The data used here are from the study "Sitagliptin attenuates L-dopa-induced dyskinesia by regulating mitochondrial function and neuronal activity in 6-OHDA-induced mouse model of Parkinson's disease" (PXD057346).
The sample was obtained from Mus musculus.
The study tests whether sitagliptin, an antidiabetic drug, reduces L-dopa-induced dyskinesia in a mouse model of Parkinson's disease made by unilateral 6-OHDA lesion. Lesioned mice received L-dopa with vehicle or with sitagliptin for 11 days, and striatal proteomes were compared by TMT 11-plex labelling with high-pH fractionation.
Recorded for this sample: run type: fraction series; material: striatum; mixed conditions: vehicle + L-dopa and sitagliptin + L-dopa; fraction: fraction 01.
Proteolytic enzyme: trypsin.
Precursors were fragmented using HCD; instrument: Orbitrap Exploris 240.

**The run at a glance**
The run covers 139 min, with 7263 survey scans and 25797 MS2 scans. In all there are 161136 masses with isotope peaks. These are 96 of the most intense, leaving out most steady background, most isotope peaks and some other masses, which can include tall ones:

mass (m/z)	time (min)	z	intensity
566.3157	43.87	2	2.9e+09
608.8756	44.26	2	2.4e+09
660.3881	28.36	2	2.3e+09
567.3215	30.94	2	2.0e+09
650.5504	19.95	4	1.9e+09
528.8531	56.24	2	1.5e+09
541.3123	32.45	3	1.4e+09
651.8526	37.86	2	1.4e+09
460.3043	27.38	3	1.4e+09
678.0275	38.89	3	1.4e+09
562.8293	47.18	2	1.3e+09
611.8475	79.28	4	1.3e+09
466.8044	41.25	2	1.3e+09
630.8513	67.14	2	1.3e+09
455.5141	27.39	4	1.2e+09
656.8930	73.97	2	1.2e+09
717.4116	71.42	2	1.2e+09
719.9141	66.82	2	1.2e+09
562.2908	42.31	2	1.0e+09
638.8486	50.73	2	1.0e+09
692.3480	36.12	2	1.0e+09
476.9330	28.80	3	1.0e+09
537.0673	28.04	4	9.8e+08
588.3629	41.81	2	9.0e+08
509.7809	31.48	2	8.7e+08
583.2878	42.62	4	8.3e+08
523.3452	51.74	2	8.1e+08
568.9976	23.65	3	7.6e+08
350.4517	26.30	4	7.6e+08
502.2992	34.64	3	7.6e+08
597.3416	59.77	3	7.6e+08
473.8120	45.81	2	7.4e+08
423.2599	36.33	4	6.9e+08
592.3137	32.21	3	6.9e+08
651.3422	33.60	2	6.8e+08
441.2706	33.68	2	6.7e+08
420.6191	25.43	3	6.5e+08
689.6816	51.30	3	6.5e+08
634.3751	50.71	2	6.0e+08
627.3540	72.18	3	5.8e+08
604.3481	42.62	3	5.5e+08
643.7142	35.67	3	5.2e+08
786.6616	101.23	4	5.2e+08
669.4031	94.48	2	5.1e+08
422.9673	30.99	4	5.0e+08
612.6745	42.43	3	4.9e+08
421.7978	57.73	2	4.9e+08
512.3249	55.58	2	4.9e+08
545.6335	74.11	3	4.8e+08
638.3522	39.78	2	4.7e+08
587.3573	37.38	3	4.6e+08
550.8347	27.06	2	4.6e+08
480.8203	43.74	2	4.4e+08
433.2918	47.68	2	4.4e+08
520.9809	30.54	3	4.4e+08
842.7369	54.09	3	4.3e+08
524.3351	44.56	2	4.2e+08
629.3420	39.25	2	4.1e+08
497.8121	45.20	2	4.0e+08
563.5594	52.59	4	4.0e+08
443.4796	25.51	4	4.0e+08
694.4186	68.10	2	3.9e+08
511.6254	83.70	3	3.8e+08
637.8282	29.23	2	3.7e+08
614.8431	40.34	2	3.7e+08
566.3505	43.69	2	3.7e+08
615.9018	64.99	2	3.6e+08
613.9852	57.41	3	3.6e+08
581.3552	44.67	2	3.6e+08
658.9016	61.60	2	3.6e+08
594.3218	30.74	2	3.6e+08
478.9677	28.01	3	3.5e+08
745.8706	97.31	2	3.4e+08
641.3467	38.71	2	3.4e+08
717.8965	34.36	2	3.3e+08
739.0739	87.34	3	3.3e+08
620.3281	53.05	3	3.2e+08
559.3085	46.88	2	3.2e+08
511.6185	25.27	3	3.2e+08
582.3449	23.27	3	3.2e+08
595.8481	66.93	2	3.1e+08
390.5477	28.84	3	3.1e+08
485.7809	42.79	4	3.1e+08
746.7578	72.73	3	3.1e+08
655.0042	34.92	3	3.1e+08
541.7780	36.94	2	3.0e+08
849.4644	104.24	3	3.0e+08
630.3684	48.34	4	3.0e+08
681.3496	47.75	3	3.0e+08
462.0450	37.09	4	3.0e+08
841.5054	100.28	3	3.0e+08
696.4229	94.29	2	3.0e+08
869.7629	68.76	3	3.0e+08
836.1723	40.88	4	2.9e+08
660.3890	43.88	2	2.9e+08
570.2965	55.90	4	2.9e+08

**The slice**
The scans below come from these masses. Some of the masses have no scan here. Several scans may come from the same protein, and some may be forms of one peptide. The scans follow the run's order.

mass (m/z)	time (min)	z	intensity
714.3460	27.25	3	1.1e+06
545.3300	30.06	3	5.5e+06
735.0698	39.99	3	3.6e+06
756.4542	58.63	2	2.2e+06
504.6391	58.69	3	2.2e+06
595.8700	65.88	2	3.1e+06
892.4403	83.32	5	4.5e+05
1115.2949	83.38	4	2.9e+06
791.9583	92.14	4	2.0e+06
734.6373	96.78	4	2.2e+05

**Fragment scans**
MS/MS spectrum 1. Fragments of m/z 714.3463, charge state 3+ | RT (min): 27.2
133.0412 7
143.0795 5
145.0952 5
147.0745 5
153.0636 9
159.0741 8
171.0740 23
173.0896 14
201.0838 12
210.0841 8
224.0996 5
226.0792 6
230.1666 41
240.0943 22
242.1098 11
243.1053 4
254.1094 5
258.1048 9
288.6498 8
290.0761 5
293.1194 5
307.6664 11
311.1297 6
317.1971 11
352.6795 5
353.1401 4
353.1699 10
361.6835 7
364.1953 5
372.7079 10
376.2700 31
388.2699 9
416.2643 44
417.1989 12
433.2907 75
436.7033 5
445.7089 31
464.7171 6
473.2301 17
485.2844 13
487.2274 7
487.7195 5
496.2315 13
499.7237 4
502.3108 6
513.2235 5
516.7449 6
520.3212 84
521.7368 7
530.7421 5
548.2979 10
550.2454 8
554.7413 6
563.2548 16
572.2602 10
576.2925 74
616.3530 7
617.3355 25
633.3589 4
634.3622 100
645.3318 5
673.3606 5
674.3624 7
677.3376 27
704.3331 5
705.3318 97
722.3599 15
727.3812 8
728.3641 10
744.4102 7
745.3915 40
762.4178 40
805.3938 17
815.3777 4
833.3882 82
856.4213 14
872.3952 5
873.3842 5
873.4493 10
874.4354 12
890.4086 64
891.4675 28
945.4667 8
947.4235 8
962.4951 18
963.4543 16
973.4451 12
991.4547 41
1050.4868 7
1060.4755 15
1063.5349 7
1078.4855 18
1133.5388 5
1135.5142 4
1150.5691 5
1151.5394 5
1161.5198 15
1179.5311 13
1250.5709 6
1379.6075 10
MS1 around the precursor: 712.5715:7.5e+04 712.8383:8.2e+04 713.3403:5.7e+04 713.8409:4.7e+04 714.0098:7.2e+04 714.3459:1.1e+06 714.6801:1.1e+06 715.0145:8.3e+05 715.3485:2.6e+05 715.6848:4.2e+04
Matches:
1. [+229.1629]-SVC[+57.0215]EQGTSTAEQNSGK[+229.1629] 0.99
Source protein: TP53-binding protein 1 (Tp53bp1, P70399)
Assignments: {"634.3622": "y4", "705.3318": "b4", "520.3212": "y3", "833.3882": "b5", "433.2907": "y2", "576.2925": "b3", "890.4086": "b6", "416.2643": "b2", "230.1666": "whole tag", "991.4547": "b7", "745.3915": "y5-NH3", "762.4178": "y5", "376.2700": "y1", "891.4675": "y6", "677.3376": "a4", "617.3355": "y4-NH3", "240.0943": "internal-EQ-H2O", "962.4951": "y7", "1078.4855": "b8", "805.3938": "a5", "1060.4755": "b8-H2O", "1161.5198": "b9-H2O", "173.0896": "internal-TA", "1179.5311": "b9", "874.4354": "y6-NH3", "201.0838": "internal-AE", "973.4451": "b7-H2O", "317.1971": "b1", "548.2979": "a3", "372.7079": "y5-H2O++", "873.4493": "y6-H2O", "1379.6075": "b11", "258.1048": "internal-EQ", "388.2699": "a2", "159.0741": "internal-GT", "945.4667": "y7-NH3", "133.0412": "immonium C(cam)", "1050.4868": "a8", "744.4102": "y5-H2O", "616.3530": "y4-H2O", "1063.5349": "y8", "502.3108": "y3-H2O", "1250.5709": "b10", "145.0952": "internal-TA-CO", "1151.5394": "a9", "1150.5691": "y9", "872.3952": "b6-H2O", "873.3842": "b6-NH3", "1133.5388": "y9-NH3", "290.0761": "internal-C[+57.0215]E", "243.1053": "internal-QN", "815.3777": "b5-H2O"}

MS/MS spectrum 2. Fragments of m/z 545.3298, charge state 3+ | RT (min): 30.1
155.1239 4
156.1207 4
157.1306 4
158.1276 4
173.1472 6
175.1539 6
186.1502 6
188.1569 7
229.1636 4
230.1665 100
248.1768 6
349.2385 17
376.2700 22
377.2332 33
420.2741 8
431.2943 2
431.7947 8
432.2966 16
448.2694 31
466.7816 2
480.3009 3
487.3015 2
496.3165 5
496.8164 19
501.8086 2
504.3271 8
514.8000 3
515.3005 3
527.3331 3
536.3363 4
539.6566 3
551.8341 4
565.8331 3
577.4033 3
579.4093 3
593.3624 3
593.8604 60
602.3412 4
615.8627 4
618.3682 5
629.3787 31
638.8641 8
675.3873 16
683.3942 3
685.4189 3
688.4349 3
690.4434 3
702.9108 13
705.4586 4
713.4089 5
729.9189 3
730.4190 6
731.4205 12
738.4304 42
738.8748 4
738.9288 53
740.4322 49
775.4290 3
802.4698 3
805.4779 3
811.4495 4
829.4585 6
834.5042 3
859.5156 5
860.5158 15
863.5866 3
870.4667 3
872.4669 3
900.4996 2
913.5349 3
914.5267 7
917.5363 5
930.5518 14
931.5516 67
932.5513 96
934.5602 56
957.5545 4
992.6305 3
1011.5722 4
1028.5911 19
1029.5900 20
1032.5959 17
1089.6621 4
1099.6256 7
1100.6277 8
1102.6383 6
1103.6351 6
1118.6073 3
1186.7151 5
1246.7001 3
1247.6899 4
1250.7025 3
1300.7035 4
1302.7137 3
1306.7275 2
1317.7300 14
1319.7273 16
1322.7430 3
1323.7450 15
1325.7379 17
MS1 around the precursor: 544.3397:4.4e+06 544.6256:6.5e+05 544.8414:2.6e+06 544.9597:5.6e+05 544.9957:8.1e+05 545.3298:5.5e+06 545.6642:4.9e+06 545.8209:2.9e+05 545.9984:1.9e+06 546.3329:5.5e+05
Matches:
1. [+229.1629]-FAPGK[+229.1629]GNQK[+229.1629] 0.99
Source protein: WD repeat-containing protein 11 (Wdr11, Q8K1X1)
Assignments: {"230.1665": "whole tag", "593.8604": "y7++", "377.2332": "b1", "448.2694": "b2", "629.3787": "y8++", "376.2700": "y1", "349.2385": "a1", "675.3873": "y4", "420.2741": "a2", "504.3271": "y2", "1186.7151": "y7", "618.3682": "y3", "811.4495": "internal-PGK[+229.1629]GNQ", "1089.6621": "y6", "602.3412": "b4", "539.6566": "prec-NH3+++", "480.3009": "b5++", "565.8331": "b7++", "683.3942": "internal-PGK[+229.1629]GN", "487.3015": "y2-NH3"}

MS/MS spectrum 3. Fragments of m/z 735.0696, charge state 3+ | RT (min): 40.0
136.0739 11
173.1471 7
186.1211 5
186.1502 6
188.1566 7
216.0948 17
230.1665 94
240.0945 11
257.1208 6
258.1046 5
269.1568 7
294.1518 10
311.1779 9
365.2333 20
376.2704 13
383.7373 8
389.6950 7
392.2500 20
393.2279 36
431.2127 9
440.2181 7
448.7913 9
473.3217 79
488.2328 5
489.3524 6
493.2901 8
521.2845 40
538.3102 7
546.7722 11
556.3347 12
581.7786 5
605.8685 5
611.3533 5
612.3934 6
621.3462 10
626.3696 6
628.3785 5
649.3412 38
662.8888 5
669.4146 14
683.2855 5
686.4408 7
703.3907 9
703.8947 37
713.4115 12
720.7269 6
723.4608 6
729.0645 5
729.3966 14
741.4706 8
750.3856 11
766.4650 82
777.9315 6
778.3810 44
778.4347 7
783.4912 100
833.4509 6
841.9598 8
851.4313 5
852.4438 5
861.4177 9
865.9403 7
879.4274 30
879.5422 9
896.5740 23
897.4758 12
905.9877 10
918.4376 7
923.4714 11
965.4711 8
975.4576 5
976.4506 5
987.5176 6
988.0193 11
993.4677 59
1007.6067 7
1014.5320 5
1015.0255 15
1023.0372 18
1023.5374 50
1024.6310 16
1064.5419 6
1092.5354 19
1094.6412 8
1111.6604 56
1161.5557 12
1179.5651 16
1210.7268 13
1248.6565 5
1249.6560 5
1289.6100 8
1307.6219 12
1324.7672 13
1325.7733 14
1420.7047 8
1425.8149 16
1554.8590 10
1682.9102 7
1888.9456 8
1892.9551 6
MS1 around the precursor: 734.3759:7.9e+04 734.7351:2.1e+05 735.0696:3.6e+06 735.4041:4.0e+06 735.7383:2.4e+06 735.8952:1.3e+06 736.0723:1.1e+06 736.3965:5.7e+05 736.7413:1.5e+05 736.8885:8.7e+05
Matches:
1. [+229.1629]-YQQETNVSQLPGRPK[+229.1629] 0.99
Source protein: Protein TANC2 (Tanc2, A2A690)
Assignments: {"783.4912": "y5", "230.1665": "whole tag", "766.4650": "y5-NH3", "473.3217": "y2", "993.4677": "b6", "1111.6604": "y8", "778.3810": "b4", "521.2845": "b2", "649.3412": "b3", "393.2279": "b1", "879.4274": "b5", "896.5740": "y6", "365.2333": "a1", "392.2500": "y5++", "1092.5354": "b7", "216.0948": "internal-TN", "1179.5651": "b8", "1024.6310": "y7", "1425.8149": "y11", "729.3966": "prec-NH3+++", "669.4146": "y4-NH3", "1325.7733": "y10 iso1", "1324.7672": "y10", "1210.7268": "y9", "376.2704": "y1", "1307.6219": "b9", "897.4758": "y14-NH3++", "556.3347": "y8++", "713.4115": "y11++", "1161.5557": "b8-H2O", "750.3856": "a4", "240.0945": "internal-QE-H2O", "136.0739": "immonium Y", "1554.8590": "y12", "905.9877": "y14++", "621.3462": "a3", "861.4177": "b5-H2O", "879.5422": "y6-NH3", "448.7913": "y6++", "311.1779": "internal-PGR", "841.9598": "y13++", "1420.7047": "b10", "383.7373": "y5-NH3++", "1094.6412": "y8-NH3", "965.4711": "a6", "1289.6100": "b9-H2O", "493.2901": "a2", "1007.6067": "y7-NH3", "686.4408": "y4", "778.4347": "y12++ iso1", "1682.9102": "y13", "865.9403": "b13++", "257.1208": "internal-QQ", "1064.5419": "a7", "612.3934": "y3-NH3", "777.9315": "y12++", "833.4509": "y13-NH3++", "976.4506": "b6-NH3", "975.4576": "b6-H2O", "662.8888": "y10++", "729.0645": "prec-H2O+++", "258.1046": "internal-QE", "851.4313": "a5", "605.8685": "y9++"}

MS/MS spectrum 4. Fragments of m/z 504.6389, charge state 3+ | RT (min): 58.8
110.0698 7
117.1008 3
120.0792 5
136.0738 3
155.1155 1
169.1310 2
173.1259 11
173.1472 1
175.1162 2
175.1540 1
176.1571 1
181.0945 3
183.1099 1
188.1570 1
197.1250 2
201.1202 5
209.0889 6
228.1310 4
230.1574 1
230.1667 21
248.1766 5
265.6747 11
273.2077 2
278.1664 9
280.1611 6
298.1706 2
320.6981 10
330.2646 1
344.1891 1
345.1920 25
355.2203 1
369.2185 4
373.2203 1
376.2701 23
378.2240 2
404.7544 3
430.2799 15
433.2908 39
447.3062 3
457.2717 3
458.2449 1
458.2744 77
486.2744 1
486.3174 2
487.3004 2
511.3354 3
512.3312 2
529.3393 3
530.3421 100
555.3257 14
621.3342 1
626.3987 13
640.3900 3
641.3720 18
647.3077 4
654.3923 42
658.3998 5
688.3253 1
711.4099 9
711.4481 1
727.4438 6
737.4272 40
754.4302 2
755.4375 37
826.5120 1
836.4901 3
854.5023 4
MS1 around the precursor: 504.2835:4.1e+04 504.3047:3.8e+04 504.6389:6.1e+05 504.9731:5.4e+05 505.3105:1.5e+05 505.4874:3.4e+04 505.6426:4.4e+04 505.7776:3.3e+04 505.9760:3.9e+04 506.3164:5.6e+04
Matches:
1. [+229.1629]-DIPVTVQPGK[+229.1629] 0.99
Source protein: TP53-binding protein 1 (Tp53bp1, P70399)
Assignments: {"530.3421": "y3", "458.2744": "b2", "654.3923": "b4", "737.4272": "b5-H2O", "433.2908": "y2", "755.4375": "b5", "345.1920": "b1", "376.2701": "y1", "230.1667": "whole tag", "641.3720": "y4-NH3", "430.2799": "a2", "555.3257": "b3", "626.3987": "a4", "173.1259": "internal-VT-CO", "265.6747": "y3++", "727.4438": "a5", "280.1611": "internal-PVT-H2O", "658.3998": "y4", "201.1202": "internal-VT", "854.5023": "b6", "228.1310": "internal-VQ", "836.4901": "b6-H2O", "640.3900": "y4-H2O", "298.1706": "internal-PVT", "197.1250": "internal-PV", "512.3312": "y3-H2O", "169.1310": "internal-PV-CO", "826.5120": "a6", "183.1099": "internal-VT-H2O"}

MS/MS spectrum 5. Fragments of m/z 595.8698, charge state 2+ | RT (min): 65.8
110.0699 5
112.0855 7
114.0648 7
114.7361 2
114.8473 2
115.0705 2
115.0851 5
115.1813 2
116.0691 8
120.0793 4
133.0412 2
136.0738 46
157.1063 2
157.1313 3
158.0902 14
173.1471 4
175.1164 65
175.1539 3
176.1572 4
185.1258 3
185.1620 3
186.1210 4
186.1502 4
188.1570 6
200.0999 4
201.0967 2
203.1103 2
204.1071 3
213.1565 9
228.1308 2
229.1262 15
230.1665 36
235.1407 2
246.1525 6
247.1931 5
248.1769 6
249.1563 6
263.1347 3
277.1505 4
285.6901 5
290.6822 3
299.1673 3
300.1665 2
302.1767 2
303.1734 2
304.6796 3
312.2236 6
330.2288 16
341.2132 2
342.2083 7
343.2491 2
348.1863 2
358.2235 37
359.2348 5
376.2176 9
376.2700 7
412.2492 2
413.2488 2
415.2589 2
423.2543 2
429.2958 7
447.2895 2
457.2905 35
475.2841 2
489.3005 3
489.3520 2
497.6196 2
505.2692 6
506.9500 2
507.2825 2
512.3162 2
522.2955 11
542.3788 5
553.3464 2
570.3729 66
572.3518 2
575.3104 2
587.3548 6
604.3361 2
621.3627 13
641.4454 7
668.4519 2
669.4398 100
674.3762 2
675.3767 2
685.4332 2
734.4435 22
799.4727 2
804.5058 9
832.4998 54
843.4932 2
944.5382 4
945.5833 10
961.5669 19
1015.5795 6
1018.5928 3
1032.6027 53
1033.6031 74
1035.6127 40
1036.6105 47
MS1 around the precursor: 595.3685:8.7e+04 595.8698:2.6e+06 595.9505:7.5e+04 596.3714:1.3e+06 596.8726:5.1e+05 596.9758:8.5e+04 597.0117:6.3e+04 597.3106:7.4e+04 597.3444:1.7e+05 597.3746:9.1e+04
Matches:
1. [+229.1629]-QVLVYLAR 0.99
Source protein: Carboxypeptidase D (Cpd, O89001)
Assignments: {"669.4398": "b4", "570.3729": "b3", "175.1164": "y1", "832.4998": "b5", "136.0738": "immonium Y", "358.2235": "b1", "230.1665": "whole tag", "457.2905": "b2", "734.4435": "y6", "330.2288": "a1", "229.1262": "y2-NH3", "158.0902": "y1-NH3", "621.3627": "y5", "522.2955": "y4", "945.5833": "b6", "804.5058": "a5", "213.1565": "internal-VL", "376.2176": "internal-LVY", "429.2958": "a2", "342.2083": "y3-NH3", "641.4454": "a4", "112.0855": "immonium R-NH3", "587.3548": "prec-NH3++", "246.1525": "y2", "312.2236": "internal-VLV", "505.2692": "y4-NH3", "249.1563": "internal-YL-CO", "542.3788": "a3", "359.2348": "y3", "277.1505": "internal-YL", "263.1347": "internal-VY", "157.1313": "internal-LA-CO", "185.1258": "internal-LA", "185.1620": "internal-VL-CO", "489.3005": "internal-LVYL", "235.1407": "internal-VY-CO", "348.1863": "internal-YLA", "157.1063": "y1-H2O", "475.2841": "internal-VLVY", "604.3361": "y5-NH3", "553.3464": "b3-NH3"}

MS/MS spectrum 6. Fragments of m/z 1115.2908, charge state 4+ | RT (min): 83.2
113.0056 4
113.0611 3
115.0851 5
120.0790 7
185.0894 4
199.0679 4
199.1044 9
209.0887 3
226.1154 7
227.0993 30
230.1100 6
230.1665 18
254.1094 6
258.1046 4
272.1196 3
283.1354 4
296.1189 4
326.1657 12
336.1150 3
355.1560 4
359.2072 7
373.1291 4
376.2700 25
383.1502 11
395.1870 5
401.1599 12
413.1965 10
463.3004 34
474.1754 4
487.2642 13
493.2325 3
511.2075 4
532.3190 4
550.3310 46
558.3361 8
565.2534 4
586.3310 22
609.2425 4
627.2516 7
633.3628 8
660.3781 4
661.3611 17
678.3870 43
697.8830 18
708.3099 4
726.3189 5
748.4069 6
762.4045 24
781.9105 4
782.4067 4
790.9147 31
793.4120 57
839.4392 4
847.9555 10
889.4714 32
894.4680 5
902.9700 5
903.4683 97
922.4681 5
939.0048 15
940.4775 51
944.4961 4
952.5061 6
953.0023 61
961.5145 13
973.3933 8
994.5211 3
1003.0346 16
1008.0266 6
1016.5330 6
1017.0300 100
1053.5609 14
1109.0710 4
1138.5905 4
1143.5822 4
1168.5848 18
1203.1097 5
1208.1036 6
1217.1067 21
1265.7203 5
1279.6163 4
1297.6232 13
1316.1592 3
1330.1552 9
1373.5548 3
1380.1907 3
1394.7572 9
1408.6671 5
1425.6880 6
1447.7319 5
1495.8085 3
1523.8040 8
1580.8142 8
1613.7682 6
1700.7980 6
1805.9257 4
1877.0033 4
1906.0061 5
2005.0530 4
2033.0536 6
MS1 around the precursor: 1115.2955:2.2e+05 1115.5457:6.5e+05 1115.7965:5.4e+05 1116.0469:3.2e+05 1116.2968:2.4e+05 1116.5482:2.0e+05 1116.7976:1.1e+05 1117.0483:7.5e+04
Matches:
1. [+229.1629]-EQVPARELLEEGPQVQPSSEPEVSSTQEDLFDQSSK[+229.1629] 0.99
Source protein: TP53-binding protein 1 (Tp53bp1, P70399)
Assignments: {"1017.0300": "b16++", "903.4683": "b14++", "953.0023": "b15++", "793.4120": "y5", "940.4775": "y6", "550.3310": "y3", "678.3870": "y4", "463.3004": "y2", "790.9147": "b12++", "227.0993": "internal-EP", "376.2700": "y1", "762.4045": "b11++", "586.3310": "b3", "1217.1067": "b20++", "697.8830": "b10++", "1168.5848": "y8", "230.1665": "whole tag", "661.3611": "y4-NH3", "1053.5609": "y7", "487.2642": "b2", "1297.6232": "y9", "401.1599": "internal-PSSE", "326.1657": "internal-PEV", "413.1965": "internal-PEVS", "199.1044": "internal-EP-CO", "1394.7572": "b10", "1330.1552": "b22++", "1580.8142": "b12", "1523.8040": "b11", "633.3628": "b9++", "558.3361": "a3", "359.2072": "b1", "226.1154": "internal-PQ", "120.0790": "immonium F", "627.2516": "internal-PSSEPE", "1700.7980": "y13", "1613.7682": "y12", "2033.0536": "b16", "1208.1036": "b20-H2O++", "254.1094": "internal-PSS-H2O", "230.1100": "internal-TQ", "1008.0266": "b16-H2O++", "1425.6880": "y10", "894.4680": "b14-H2O++", "1265.7203": "b9", "1408.6671": "y10-NH3", "922.4681": "y6-H2O", "660.3781": "y4-H2O", "258.1046": "internal-QE", "944.4961": "b15-NH3++", "1143.5822": "b19-H2O++", "185.0894": "internal-PS", "782.4067": "b12-NH3++", "373.1291": "internal-QED", "839.4392": "b13++", "1279.6163": "y9-H2O", "474.1754": "internal-TQED", "1805.9257": "b14", "781.9105": "b12-H2O++", "1109.0710": "b18++", "283.1354": "internal-GPQ", "2005.0530": "a16", "532.3190": "y3-H2O", "209.0887": "internal-EP-H2O", "272.1196": "internal-PSS", "1495.8085": "a11"}

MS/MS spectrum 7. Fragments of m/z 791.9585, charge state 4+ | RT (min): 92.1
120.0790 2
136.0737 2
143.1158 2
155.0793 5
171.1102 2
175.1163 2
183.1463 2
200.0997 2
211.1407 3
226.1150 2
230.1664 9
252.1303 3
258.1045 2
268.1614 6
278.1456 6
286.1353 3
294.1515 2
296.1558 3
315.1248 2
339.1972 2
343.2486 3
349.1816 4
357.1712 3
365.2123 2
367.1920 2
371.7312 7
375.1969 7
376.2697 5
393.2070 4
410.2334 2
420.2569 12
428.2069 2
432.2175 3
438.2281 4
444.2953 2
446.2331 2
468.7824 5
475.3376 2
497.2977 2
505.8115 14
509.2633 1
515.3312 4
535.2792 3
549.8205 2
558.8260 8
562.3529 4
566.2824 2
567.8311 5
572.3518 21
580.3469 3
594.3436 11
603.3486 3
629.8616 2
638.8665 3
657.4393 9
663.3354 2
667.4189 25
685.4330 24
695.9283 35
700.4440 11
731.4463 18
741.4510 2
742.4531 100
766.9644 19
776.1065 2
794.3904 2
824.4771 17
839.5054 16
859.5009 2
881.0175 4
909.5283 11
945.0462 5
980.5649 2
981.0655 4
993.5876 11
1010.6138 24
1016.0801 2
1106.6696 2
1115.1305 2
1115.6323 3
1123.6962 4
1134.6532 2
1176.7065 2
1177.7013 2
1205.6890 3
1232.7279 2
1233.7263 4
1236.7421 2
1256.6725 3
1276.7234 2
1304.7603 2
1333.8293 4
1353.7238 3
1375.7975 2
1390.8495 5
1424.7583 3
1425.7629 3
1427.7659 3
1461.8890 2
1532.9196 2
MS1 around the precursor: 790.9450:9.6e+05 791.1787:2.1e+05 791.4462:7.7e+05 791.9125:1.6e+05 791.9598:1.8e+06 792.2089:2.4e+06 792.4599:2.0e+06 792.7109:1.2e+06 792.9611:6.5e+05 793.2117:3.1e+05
Matches:
1. [+229.1629]-LTAGLGPPPTAAAGLDAAGPLLPGRPQVK[+229.1629] 0.99
Source protein: Carboxypeptidase D (Cpd, O89001)
Assignments: {"742.4531": "b6", "695.9283": "y11++", "667.4189": "y10++", "1010.6138": "y7", "685.4330": "b5", "572.3518": "b4", "766.9644": "y13++", "731.4463": "y12++", "824.4771": "y14++", "839.5054": "b7", "505.8115": "y7++", "420.2569": "y5-NH3++", "700.4440": "y4", "909.5283": "y16++", "993.5876": "y7-NH3", "230.1664": "whole tag", "657.4393": "a5", "278.1456": "internal-PPT-H2O", "268.1614": "internal-LGP", "1390.8495": "y11", "376.2697": "y1", "155.0793": "internal-GP", "945.0462": "y17++", "515.3312": "b3", "562.3529": "y8++", "1123.6962": "y8", "881.0175": "y15++", "349.1816": "internal-GPPP", "393.2070": "internal-PPPT", "1333.8293": "y10", "981.0655": "y18++ iso1", "438.2281": "internal-PPTAA", "343.2486": "b1", "211.1407": "internal-PL", "357.1712": "internal-AGLD", "296.1558": "internal-PPT", "535.2792": "internal-PPPTAA", "1205.6890": "b11", "252.1303": "internal-GPP", "286.1353": "internal-GLD", "1115.6323": "y21++ iso1", "367.1920": "internal-PPTA", "183.1463": "internal-PL-CO", "1276.7234": "b12", "226.1150": "internal-PQ", "1134.6532": "b10", "339.1972": "internal-AGPL", "1461.8890": "y12", "444.2953": "b2", "980.5649": "y18++", "497.2977": "y7-NH3++", "1177.7013": "a11", "171.1102": "internal-GL", "365.2123": "internal-LGPP", "315.1248": "internal-DAAG", "1106.6696": "y8-NH3", "143.1158": "internal-GL-CO", "1016.0801": "y19++", "1115.1305": "y21++", "258.1045": "internal-DAA", "776.1065": "y22+++", "1532.9196": "y13", "475.3376": "y2", "200.0997": "internal-AAG", "509.2633": "internal-PPTAAA"}

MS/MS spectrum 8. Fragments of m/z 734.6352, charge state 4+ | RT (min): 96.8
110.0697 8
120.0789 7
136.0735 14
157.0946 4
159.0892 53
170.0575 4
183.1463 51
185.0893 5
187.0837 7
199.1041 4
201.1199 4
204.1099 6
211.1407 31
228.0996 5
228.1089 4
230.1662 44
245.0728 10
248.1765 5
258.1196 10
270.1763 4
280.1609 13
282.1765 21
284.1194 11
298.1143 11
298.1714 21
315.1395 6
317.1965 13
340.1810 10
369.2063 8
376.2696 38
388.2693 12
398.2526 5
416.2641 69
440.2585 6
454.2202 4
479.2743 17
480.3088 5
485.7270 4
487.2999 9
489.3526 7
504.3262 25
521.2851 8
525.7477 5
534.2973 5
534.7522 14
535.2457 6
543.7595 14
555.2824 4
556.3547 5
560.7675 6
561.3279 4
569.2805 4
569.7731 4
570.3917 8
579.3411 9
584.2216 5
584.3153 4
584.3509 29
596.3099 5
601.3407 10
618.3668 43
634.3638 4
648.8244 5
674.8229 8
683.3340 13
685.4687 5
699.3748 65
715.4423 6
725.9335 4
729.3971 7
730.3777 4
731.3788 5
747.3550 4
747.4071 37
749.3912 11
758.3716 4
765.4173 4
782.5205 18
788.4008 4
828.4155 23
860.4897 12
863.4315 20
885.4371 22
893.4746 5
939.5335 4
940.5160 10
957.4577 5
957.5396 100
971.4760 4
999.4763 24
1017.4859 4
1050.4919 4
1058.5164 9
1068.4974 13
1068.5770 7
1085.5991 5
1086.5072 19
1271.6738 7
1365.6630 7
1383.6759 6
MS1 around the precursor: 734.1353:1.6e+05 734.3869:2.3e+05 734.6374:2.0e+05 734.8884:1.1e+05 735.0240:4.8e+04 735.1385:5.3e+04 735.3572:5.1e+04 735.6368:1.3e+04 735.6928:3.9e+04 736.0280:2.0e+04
Matches:
1. [+229.1629]-SVPADEGNSPLSPLAWQPLENQK[+229.1629] 0.99
Source protein: Leucine-rich repeat and calponin homology domain-containing protein 2 (Lrch2, Q3UMG5)
Assignments: {"957.5396": "y6", "416.2641": "b2", "699.3748": "b5", "159.0892": "immonium W", "183.1463": "internal-PL-CO", "230.1662": "whole tag", "618.3668": "y3", "376.2696": "y1", "747.4071": "y4", "211.1407": "internal-PL", "584.3509": "b4", "504.3262": "y2", "999.4763": "b8", "828.4155": "b6", "885.4371": "b7", "298.1714": "internal-SPL", "282.1765": "internal-PLA", "1086.5072": "b9", "479.2743": "y6++", "317.1965": "b1", "1068.4974": "b9-H2O", "280.1609": "internal-SPL-H2O", "388.2693": "a2", "860.4897": "y5", "284.1194": "internal-PAD", "245.0728": "internal-DE", "258.1196": "internal-AW", "601.3407": "y3-NH3", "940.5160": "y6-NH3", "340.1810": "internal-PLE", "1058.5164": "a9", "487.2999": "y2-NH3", "579.3411": "internal-PLSPLA", "369.2063": "internal-SPLA", "1271.6738": "y8", "1365.6630": "b12-H2O", "1068.5770": "y7-NH3", "729.3971": "y4-H2O", "315.1395": "internal-WQ", "1383.6759": "b12", "584.2216": "internal-PADEGN", "398.2526": "b2-H2O", "185.0893": "internal-SP", "534.2973": "y7-H2O++", "596.3099": "internal-PLAWQ", "1085.5991": "y7", "556.3547": "a4", "201.1199": "internal-LS", "454.2202": "internal-PLEN", "939.5335": "y6-H2O", "157.0946": "internal-SP-CO", "730.3777": "prec-NH3++++"}

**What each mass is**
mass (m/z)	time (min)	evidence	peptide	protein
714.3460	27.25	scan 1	[+229.1629]-SVC[+57.0215]EQGTSTAEQNSGK[+229.1629]	Tp53bp1
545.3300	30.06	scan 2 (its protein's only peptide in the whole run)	[+229.1629]-FAPGK[+229.1629]GNQK[+229.1629]	Wdr11 (rests on one peptide)
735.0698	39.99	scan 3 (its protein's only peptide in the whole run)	[+229.1629]-YQQETNVSQLPGRPK[+229.1629]	Tanc2 (rests on one peptide)
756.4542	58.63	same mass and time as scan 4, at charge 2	[+229.1629]-DIPVTVQPGK[+229.1629]	Tp53bp1
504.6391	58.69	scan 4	[+229.1629]-DIPVTVQPGK[+229.1629]	Tp53bp1
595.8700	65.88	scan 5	[+229.1629]-QVLVYLAR	Cpd
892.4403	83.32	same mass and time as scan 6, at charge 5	[+229.1629]-EQVPARELLEEGPQVQPSSEPEVSSTQEDLFDQSSK[+229.1629]	Tp53bp1
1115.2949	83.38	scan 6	[+229.1629]-EQVPARELLEEGPQVQPSSEPEVSSTQEDLFDQSSK[+229.1629]	Tp53bp1
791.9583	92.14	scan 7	[+229.1629]-LTAGLGPPPTAAAGLDAAGPLLPGRPQVK[+229.1629]	Cpd
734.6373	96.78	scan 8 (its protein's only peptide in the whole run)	[+229.1629]-SVPADEGNSPLSPLAWQPLENQK[+229.1629]	Lrch2 (rests on one peptide)

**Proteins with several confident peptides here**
- Scans 1, 4 and 6: 3 peptides of TP53-binding protein 1 (Tp53bp1, P70399). These scans cover residues 238-247, 280-315 and 1173-1188 of its 1969 residues.
- Scans 5 and 7: 2 peptides of Carboxypeptidase D (Cpd, O89001). These scans cover residues 104-132 and 146-153 of its 1377 residues.